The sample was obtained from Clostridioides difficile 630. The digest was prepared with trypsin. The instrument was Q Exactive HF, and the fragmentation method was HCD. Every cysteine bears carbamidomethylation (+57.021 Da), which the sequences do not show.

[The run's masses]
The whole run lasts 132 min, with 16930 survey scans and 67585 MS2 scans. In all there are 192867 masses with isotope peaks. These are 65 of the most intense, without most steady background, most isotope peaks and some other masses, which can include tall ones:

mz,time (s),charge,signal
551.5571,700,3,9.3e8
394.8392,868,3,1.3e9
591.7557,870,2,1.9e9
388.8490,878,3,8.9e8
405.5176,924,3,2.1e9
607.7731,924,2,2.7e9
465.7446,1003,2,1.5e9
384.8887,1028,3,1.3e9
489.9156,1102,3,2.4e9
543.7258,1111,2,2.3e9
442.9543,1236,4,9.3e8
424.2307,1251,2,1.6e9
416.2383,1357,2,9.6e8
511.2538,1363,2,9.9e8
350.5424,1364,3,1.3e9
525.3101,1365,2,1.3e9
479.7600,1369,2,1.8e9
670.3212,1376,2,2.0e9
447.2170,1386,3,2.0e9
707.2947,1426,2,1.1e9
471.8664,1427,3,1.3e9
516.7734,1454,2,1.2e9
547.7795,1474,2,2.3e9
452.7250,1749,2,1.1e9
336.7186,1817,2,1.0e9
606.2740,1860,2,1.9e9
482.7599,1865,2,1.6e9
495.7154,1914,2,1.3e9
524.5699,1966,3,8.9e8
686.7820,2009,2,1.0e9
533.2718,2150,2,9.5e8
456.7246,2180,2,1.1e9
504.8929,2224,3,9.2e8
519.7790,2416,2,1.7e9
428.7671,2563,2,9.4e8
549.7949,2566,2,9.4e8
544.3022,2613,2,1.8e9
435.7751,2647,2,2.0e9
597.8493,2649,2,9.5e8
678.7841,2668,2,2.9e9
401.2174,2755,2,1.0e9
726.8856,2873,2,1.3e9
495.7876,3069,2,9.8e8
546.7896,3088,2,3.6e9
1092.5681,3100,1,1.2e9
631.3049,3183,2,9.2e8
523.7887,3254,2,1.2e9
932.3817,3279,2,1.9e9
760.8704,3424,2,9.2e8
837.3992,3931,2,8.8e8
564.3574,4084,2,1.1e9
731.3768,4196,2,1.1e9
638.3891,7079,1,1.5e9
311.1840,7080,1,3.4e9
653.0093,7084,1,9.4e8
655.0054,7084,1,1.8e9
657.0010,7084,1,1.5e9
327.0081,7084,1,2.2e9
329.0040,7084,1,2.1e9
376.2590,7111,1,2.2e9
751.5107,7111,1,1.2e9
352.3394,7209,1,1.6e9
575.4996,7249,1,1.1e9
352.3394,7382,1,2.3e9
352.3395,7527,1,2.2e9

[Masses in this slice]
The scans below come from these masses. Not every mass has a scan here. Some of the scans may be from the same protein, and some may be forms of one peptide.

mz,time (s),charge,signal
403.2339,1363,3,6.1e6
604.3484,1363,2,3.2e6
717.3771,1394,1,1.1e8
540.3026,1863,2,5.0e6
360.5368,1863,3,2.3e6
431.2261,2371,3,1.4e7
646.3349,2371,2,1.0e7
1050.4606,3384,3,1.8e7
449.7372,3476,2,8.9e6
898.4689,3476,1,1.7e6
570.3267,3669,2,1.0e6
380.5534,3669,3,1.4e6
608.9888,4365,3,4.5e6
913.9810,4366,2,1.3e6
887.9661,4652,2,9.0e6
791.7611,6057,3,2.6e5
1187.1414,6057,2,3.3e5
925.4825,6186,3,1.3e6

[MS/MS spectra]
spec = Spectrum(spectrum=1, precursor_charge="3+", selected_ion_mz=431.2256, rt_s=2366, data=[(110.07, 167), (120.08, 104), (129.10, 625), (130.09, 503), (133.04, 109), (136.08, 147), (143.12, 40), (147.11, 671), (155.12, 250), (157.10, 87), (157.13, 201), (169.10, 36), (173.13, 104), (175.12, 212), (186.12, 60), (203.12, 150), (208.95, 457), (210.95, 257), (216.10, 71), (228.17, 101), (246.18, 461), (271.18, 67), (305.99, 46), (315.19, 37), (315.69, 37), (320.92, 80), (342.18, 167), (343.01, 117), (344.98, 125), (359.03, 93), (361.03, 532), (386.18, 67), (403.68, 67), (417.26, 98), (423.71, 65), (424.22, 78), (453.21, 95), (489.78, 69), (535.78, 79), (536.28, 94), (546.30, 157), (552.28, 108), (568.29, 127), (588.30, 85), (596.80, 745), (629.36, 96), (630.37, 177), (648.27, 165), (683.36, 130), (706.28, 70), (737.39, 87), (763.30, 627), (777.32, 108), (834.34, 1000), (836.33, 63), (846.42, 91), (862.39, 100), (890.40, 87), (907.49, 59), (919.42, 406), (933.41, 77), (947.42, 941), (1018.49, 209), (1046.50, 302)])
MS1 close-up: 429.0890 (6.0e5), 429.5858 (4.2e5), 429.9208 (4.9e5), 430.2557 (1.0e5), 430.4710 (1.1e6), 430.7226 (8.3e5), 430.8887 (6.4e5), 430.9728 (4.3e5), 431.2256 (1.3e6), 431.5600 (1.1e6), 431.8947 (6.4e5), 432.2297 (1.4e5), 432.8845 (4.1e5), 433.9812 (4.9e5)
Peak identities:
y1 147.11
y2 246.18
y10^2+ 568.29
y11^2+ 596.80
b2 157.10
b9 933.41
b10 1046.50
y1-NH3 130.09
y2-H2O 228.17
a2 129.10
a3 186.12
a10 1018.49
int GGDR 386.18
imm F 120.08
Best match: VGGDRFDDAIVK 0.99
Source protein: Cell shape-determining protein MreB (mreB1, Q18CM0)
Apparently also in the isolation window: LGTCLSQLYHENKR (4+), giving y1 175.12, y3 417.26, y4 546.30, y5 683.36, y6 846.42

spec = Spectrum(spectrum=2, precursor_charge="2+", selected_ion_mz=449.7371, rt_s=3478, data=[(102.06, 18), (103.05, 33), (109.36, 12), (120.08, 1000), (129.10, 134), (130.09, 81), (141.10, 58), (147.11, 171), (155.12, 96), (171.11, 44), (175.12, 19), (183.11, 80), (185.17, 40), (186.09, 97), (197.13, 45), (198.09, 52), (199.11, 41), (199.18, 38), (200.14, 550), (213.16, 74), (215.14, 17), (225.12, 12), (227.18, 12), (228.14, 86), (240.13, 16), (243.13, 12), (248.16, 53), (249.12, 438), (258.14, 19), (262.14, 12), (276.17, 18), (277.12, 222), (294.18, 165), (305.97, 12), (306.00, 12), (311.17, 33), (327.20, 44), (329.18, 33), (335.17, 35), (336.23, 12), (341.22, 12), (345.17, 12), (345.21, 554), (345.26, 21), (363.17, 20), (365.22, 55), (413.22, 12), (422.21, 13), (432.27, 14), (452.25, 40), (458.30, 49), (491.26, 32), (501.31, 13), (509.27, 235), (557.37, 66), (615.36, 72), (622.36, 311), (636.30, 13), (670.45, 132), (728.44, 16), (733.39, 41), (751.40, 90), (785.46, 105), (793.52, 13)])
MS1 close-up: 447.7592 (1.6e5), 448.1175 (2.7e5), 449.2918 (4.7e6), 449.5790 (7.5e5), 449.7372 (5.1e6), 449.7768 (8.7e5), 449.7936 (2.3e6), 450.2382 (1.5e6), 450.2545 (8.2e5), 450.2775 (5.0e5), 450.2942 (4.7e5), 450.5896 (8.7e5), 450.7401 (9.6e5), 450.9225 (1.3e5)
Peak identities:
y1 147.11
y2 294.18
y3 365.22
y4 452.25
y5 509.27
y6 622.36
y7 751.40
b2 277.12
y1-H2O 129.10
y1-NH3 130.09
y2-H2O 276.17
y5-H2O 491.26
y7-H2O 733.39
a2 249.12
int IG 171.11
int EI-CO 215.14
int EI-H2O 225.12
int IGS-H2O 240.13
int EI 243.13
int IGS 258.14
int IGSA 329.18
int GSAF 363.17
imm E 102.06
imm F 120.08
Best match: FEIGSAFK 0.99
Source protein: Cell shape-determining protein MreB (mreB1, Q18CM0)
Apparently also in the isolation window: NIIVIPTK (2+), giving b2 228.14, y2 248.16, b3 341.22, y3 345.21, y4 458.30, y5 557.37, y6 670.45

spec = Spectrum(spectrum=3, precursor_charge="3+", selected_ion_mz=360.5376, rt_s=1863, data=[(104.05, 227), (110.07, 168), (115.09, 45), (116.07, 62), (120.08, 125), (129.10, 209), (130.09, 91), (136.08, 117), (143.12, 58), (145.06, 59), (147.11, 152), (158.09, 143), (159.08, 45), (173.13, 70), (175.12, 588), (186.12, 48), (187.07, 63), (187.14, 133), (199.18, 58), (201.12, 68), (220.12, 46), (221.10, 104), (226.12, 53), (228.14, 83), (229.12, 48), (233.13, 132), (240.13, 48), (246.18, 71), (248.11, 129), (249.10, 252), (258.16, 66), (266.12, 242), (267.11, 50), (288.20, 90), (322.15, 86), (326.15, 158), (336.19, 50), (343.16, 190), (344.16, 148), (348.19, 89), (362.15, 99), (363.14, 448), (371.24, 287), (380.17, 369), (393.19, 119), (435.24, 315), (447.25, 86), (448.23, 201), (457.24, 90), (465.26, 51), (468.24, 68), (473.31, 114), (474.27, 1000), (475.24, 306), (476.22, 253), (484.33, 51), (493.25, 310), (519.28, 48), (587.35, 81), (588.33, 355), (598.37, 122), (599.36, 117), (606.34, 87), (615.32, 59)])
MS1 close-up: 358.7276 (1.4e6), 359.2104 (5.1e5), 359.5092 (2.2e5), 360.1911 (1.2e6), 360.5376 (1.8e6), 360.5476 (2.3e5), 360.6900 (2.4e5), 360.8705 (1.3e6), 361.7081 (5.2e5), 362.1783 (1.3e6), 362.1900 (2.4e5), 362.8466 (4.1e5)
Peak identities:
y1 175.12
y4 474.27
y5 587.35
b2 266.12
b3 380.17
b4 493.25
b5 606.34
y1-NH3 158.09
y3-NH3 344.16
y4-NH3 457.24
b2-H2O 248.11
b2-NH3 249.10
b3-H2O 362.15
b3-NH3 363.14
b4-H2O 475.24
b4-NH3 476.22
a4 465.26
int GE-CO 159.08
int GE 187.07
int NL 228.14
imm H 110.07
Best match: QHNLLIGER 0.99
Source protein: Cell shape-determining protein MreB (mreB1, Q18CM0)

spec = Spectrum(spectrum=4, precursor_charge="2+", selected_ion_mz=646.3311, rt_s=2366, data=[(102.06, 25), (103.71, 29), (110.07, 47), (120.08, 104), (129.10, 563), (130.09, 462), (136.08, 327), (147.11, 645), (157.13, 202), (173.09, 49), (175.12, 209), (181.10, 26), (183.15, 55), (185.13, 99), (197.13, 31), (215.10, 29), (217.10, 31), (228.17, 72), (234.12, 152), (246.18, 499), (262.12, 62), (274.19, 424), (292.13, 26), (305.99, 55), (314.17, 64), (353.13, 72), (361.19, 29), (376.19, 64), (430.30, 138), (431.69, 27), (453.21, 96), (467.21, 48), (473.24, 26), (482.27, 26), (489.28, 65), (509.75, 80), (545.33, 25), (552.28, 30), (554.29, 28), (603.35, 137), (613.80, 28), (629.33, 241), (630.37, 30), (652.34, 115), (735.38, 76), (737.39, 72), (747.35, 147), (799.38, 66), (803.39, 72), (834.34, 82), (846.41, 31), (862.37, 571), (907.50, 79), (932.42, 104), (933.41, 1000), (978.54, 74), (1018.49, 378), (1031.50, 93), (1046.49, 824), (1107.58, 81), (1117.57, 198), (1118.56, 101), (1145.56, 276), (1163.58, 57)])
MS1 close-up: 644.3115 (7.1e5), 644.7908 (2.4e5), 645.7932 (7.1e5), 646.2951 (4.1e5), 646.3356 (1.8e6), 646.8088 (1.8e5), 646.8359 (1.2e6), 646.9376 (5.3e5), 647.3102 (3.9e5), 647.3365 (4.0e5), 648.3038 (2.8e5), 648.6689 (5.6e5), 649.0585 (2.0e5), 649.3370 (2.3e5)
The same neutral mass as scan 1, at another charge and at about the same time. Recurring here: that scan's b9, b10, y1 and y2.
Peak identities:
y1 147.11
y2 246.18
y4 430.30
y5 545.33
y8^2+ 482.27
b7 747.35
b8 862.37
b8^2+ 431.69
b9 933.41
b9^2+ 467.21
b10 1046.49
b11 1145.56
y1-NH3 130.09
y2-H2O 228.17
y10-H2O 1117.57
y10-NH3 1118.56
a2 129.10
a10 1018.49
int AI-CO 157.13
int AI 185.13
imm F 120.08
Best match: VGGDRFDDAIVK 0.90
Source protein: Cell shape-determining protein MreB (mreB1, Q18CM0)
Apparently also in the isolation window: EAYQM(ox)YLNSR (2+), giving y1 175.12, y3 376.19, y4 489.28, y5 652.34, y6 799.38

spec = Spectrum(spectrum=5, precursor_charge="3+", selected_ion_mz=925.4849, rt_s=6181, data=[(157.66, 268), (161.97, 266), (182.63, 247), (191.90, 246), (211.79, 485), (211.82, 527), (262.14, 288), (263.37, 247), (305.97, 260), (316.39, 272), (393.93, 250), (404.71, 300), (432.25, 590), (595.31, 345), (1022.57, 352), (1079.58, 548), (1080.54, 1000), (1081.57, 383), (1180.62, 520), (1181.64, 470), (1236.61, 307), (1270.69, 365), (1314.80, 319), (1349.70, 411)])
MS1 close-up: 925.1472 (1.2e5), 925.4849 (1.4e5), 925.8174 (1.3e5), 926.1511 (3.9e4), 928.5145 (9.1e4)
Peak identities:
y2 262.14
y4 432.25
y5 595.31
y11 1079.58
y12 1180.62
b13 1236.61
b14 1349.70
Best match: TPPELAADIGDVGIIMTGGGSLLYGLDK with an M+1 precursor 0.90
Source protein: Cell shape-determining protein MreB (mreB1, Q18CM0)

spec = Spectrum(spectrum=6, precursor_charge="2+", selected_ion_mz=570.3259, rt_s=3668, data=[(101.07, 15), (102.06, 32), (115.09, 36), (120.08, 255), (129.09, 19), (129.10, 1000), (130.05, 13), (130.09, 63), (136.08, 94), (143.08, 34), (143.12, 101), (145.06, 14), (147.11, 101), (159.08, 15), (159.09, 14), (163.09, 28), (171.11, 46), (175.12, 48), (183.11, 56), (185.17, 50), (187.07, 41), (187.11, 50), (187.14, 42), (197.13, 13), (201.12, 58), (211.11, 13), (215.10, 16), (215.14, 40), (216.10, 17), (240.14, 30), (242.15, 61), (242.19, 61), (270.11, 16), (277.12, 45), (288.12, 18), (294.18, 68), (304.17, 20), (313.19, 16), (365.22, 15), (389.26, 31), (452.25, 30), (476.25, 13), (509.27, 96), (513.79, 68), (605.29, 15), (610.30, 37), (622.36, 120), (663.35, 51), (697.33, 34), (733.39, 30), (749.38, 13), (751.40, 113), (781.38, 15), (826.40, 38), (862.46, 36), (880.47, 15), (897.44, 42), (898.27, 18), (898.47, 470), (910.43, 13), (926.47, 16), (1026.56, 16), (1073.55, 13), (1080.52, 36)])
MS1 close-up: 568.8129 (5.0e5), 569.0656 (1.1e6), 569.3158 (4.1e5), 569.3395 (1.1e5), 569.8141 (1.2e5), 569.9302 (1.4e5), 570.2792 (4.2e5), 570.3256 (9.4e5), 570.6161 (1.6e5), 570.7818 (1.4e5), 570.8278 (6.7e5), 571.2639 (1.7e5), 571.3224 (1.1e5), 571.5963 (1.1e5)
Relative to scan 2, this peptide measures about 241.18 Da heavier. Shared peaks include that scan's y1, y2, y3, y4, y5, y6 and y7.
Peak identities:
y1 147.11
y2 294.18
y3 365.22
y4 452.25
y5 509.27
y6 622.36
y7 751.40
y8 898.47
y9 1026.56
y9^2+ 513.79
b2 242.19
b3 389.26
y1-H2O 129.10
y1-NH3 130.09
y7-H2O 733.39
y8-H2O 880.47
int GSA 216.10
imm E 102.06
imm F 120.08
Best match: IKFEIGSAFK 0.99
Source protein: Cell shape-determining protein MreB (mreB1, Q18CM0)

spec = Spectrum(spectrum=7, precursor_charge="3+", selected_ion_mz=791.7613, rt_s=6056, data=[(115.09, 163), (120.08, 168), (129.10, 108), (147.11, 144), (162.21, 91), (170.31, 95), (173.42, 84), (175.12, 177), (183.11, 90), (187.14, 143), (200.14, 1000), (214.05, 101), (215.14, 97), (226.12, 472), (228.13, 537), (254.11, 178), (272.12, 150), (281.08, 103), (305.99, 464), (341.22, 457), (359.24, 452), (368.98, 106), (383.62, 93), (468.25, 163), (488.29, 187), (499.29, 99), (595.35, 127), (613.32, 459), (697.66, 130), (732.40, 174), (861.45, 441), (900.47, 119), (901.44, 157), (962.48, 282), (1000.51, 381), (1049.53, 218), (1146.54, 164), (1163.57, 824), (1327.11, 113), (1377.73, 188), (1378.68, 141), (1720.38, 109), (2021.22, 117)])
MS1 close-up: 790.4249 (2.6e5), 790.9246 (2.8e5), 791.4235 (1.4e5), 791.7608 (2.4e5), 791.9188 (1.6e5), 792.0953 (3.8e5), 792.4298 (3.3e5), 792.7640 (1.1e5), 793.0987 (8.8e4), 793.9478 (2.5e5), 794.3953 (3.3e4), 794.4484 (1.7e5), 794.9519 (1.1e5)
Peak identities:
y1 175.12
y3 359.24
y4 488.29
y6 732.40
y7 861.45
y8 962.48
y9 1049.53
y10 1163.57
y12 1377.73
b2 228.13
b3 341.22
b5 499.29
y10-NH3 1146.54
b6-NH3 595.35
a2 200.14
int IT-CO 187.14
int IT 215.14
int PSS-H2O 254.11
int PSS 272.12
Best match: NLITGLPSSITINSTEMLEALR 0.99
Source protein: Cell shape-determining protein MreB (mreB1, Q18CM0)

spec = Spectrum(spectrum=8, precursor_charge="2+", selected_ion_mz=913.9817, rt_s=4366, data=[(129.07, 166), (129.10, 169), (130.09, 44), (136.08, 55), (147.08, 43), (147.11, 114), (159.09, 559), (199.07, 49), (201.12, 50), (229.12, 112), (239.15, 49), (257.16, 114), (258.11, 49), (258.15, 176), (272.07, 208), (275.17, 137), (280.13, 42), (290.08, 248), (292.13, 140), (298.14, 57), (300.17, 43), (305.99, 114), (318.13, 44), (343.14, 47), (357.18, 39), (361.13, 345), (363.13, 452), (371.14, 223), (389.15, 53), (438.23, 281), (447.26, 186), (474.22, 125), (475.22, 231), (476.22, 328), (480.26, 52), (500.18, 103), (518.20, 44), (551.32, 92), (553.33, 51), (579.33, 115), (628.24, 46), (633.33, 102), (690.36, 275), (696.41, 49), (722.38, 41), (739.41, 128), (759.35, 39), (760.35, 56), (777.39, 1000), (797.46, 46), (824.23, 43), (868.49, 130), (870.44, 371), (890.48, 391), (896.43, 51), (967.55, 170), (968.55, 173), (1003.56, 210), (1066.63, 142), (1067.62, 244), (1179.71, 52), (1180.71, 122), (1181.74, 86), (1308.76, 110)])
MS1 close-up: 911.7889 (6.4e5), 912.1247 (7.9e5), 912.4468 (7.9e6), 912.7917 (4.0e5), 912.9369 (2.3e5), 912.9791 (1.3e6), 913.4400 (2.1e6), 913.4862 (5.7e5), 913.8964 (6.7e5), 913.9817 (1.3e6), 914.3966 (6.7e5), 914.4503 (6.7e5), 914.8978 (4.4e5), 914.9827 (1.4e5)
Peak identities:
y1 147.11
y6 696.41
y7 797.46
y8 868.49
y9 967.55
y10 1066.63
y11 1179.71
b2 290.08
b3 389.15
b4 518.20
b6 759.35
y1-H2O 129.10
y1-NH3 130.09
y2-H2O 258.15
b2-H2O 272.07
b3-H2O 371.14
b4-H2O 500.18
b5-H2O 628.24
b6 isotope 760.35
y9 isotope 968.55
y10 isotope 1067.62
y11 isotope 1180.71
Best match: ECVEQIVVATHAVLEK with an M+2 precursor 0.99
Source protein: Cell shape-determining protein MreB (mreB1, Q18CM0)

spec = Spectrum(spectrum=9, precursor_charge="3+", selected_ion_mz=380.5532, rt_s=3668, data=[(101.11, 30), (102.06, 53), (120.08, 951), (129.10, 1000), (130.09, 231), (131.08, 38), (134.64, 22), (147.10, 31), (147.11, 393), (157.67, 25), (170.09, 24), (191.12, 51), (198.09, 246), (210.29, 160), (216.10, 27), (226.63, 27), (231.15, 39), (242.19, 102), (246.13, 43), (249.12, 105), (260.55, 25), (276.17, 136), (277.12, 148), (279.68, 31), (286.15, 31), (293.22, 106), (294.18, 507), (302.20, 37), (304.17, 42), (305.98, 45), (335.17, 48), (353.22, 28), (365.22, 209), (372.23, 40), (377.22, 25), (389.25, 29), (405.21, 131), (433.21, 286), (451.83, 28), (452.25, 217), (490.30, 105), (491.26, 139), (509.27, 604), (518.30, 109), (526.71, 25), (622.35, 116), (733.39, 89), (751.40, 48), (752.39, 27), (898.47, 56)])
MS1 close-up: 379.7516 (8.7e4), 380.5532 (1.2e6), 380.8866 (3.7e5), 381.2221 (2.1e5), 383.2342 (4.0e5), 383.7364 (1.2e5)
The same neutral mass as scan 6, in a different charge state and at about the same time. The peaks in common include that scan's y1, y2, y3, y4, y5, y6, y7 and y8.
Peak identities:
y1 147.11
y2 294.18
y3 365.22
y4 452.25
y4^2+ 226.63
y5 509.27
y6 622.35
y7 751.40
y8 898.47
b2 242.19
b3 389.25
b4 518.30
y1-H2O 129.10
y1-NH3 130.09
y2-H2O 276.17
y5-H2O 491.26
y5-H2O^2+ 246.13
y7-H2O 733.39
b3-NH3 372.23
a4 490.30
int GSA-H2O 198.09
int GSA 216.10
int FE-CO 249.12
int FE 277.12
int KFE 405.21
imm K 101.11
imm E 102.06
imm F 120.08
Best match: IKFEIGSAFK 0.99
Source protein: Cell shape-determining protein MreB (mreB1, Q18CM0)

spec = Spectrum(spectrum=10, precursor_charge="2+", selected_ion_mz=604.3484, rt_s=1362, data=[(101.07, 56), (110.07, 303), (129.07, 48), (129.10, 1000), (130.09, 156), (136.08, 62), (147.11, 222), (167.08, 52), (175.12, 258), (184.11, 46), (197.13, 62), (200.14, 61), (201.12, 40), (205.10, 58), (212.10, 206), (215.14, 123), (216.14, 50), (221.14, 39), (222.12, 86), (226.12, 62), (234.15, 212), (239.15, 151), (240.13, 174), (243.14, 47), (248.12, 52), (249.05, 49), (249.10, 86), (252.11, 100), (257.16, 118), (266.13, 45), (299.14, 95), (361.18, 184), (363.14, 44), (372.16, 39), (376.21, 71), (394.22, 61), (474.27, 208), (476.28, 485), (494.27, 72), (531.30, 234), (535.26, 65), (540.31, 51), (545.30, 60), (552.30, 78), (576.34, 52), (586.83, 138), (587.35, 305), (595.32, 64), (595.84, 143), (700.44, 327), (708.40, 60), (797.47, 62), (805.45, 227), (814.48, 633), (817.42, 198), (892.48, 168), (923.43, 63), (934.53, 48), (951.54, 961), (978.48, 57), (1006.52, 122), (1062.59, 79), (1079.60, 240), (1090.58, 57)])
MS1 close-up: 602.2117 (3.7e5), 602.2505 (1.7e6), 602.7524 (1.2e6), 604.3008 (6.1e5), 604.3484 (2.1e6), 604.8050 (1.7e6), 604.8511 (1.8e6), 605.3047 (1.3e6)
Against scan 3, the neutral mass is about 128.09 Da heavier. Recurring here: that scan's y1, y4 and y5. Moved by the same mass: that scan's b2 to 394.22 (b3 here).
Peak identities:
y1 175.12
y3 361.18
y4 474.27
y5 587.35
y6 700.44
y7 814.48
y8 951.54
y8^2+ 476.28
y9 1079.60
y9^2+ 540.31
b2 257.16
b3 394.22
y9-H2O^2+ 531.30
b2-H2O 239.15
b2-NH3 240.13
b3-H2O 376.21
precursor-NH3^2+ 595.84
int HN 252.11
int QH 266.13
imm Q 101.07
imm H 110.07
Best match: KQHNLLIGER 0.99
Source protein: Cell shape-determining protein MreB (mreB1, Q18CM0)

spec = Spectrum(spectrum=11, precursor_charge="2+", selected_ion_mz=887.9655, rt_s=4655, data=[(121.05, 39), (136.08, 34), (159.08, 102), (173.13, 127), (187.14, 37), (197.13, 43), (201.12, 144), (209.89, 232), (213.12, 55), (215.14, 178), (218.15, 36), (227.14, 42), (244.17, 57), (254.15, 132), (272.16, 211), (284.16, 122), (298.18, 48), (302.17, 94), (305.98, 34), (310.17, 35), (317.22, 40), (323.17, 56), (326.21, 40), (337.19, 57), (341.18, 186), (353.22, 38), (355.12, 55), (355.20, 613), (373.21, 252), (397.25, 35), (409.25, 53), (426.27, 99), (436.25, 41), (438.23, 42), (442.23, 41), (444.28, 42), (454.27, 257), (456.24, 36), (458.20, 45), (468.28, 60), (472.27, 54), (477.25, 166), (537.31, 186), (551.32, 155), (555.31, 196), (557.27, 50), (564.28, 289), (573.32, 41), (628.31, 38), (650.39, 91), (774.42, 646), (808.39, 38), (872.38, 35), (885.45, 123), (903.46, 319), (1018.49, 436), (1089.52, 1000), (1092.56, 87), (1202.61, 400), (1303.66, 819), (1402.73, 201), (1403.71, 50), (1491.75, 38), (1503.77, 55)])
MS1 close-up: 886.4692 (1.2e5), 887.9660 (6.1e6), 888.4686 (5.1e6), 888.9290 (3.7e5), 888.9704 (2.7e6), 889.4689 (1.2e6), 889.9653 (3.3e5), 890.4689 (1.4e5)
Peak identities:
y2 218.15
y3 317.22
y4 477.25
y5 564.28
y7 774.42
y8 903.46
y9 1018.49
y10 1089.52
y11 1202.61
y12 1303.66
y13 1402.73
y14 1503.77
b2 159.08
b3 272.16
b4 373.21
b5 472.27
b6 573.32
y2-NH3 201.12
y8-H2O 885.45
b3-H2O 254.15
b4-H2O 355.20
b5-H2O 454.27
b6-H2O 555.31
a3 244.17
a5 444.28
int IT-CO 187.14
int IT-H2O 197.13
int IT 215.14
int TVT-H2O 284.16
int PLS 298.18
int TVT 302.17
int PLSC 458.20
Best match: TGITVTIADEPLSCVAK 0.99
Source protein: Cell shape-determining protein MreB (mreB1, Q18CM0)

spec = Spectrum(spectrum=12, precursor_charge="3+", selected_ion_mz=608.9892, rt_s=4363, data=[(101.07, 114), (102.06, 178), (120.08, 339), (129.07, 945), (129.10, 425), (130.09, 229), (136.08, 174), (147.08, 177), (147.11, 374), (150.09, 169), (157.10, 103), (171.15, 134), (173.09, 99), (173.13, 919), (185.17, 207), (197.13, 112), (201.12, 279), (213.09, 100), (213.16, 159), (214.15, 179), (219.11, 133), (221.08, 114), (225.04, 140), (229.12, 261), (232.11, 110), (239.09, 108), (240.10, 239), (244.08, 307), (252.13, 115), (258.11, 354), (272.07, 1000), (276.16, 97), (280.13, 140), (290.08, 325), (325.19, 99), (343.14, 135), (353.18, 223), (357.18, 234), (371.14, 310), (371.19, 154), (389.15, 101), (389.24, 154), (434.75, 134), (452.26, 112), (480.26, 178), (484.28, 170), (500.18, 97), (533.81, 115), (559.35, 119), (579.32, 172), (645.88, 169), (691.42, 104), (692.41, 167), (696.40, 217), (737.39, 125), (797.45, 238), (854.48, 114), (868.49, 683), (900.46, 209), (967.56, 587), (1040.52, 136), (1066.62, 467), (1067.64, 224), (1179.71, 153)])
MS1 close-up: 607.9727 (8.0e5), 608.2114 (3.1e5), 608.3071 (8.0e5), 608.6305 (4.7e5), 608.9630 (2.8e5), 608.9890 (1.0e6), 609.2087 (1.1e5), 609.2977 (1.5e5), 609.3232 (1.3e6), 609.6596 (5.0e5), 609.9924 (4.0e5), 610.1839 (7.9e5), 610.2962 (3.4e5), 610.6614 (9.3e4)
Peak identities:
y1 147.11
y2 276.16
y3 389.24
y5 559.35
y6 696.40
y7 797.45
y8 868.49
y8^2+ 434.75
y9 967.56
y9^2+ 484.28
y10 1066.62
y10^2+ 533.81
y11 1179.71
b2 290.08
b3 389.15
y1-H2O 129.10
y1-NH3 130.09
y12-NH3^2+ 645.88
b2-H2O 272.07
b3-H2O 371.14
b4-H2O 500.18
a1 102.06
int EQI-H2O 353.18
int VEQ 357.18
int EQI 371.19
imm Q 101.07
Best match: ECVEQIVVATHAVLEK 0.99
Source protein: Cell shape-determining protein MreB (mreB1, Q18CM0)

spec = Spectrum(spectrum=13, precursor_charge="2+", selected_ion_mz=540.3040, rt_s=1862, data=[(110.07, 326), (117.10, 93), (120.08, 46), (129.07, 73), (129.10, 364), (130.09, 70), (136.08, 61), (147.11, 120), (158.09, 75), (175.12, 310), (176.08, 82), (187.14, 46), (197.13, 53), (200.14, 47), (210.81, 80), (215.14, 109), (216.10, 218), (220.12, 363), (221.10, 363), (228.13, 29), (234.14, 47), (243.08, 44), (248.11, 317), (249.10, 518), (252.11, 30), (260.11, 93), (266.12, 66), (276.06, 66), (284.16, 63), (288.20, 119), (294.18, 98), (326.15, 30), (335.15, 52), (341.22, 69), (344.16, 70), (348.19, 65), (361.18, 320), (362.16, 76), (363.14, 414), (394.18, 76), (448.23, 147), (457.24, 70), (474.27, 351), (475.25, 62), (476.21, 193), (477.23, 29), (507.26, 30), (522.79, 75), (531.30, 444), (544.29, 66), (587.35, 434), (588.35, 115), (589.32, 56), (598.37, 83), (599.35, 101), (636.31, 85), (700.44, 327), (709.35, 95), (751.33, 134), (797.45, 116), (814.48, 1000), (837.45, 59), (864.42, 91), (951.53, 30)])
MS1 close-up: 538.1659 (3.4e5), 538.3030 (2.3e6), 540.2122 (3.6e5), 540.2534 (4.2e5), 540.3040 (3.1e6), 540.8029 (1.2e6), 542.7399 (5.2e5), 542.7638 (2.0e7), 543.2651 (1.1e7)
Same neutral mass as scan 3, in a different charge state and at about the same time. Recurring here: that scan's b2, y1, y4 and y5.
Peak identities:
y1 175.12
y3 361.18
y4 474.27
y5 587.35
y5^2+ 294.18
y6 700.44
y7 814.48
y8 951.53
b2 266.12
y1-NH3 158.09
y3-NH3 344.16
y4-NH3 457.24
y7-NH3 797.45
b2-H2O 248.11
b2-NH3 249.10
b3-H2O 362.16
b3-NH3 363.14
precursor-H2O^2+ 531.30
int NL-CO 200.14
int NL 228.13
int HN 252.11
int NLL 341.22
imm H 110.07
Best match: QHNLLIGER 0.99
Source protein: Cell shape-determining protein MreB (mreB1, Q18CM0)

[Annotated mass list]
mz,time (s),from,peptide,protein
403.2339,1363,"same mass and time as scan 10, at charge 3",KQHNLLIGER,mreB1
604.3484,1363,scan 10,KQHNLLIGER,mreB1
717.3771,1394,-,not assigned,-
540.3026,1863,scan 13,QHNLLIGER,mreB1
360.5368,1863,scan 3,QHNLLIGER,mreB1
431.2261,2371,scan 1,VGGDRFDDAIVK,mreB1
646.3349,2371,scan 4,VGGDRFDDAIVK,mreB1
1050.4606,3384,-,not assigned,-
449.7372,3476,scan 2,FEIGSAFK,mreB1
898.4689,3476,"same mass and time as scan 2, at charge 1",FEIGSAFK,mreB1
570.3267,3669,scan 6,IKFEIGSAFK,mreB1
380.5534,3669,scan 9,IKFEIGSAFK,mreB1
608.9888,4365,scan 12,ECVEQIVVATHAVLEK,mreB1
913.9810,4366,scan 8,ECVEQIVVATHAVLEK with an M+2 precursor,mreB1
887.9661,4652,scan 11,TGITVTIADEPLSCVAK,mreB1
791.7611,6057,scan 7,NLITGLPSSITINSTEMLEALR,mreB1
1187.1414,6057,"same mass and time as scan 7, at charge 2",NLITGLPSSITINSTEMLEALR,mreB1
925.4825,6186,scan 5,TPPELAADIGDVGIIMTGGGSLLYGLDK with an M+1 precursor,mreB1

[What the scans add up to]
- Scans 1, 2, 3, 4, 5, 6, 7, 8, 9, 10, 11, 12 and 13: 9 peptides of Cell shape-determining protein MreB (mreB1, Q18CM0). These scans cover residues 180-191, 195-204, 209-218, 231-296 and 302-318 of its 339 residues.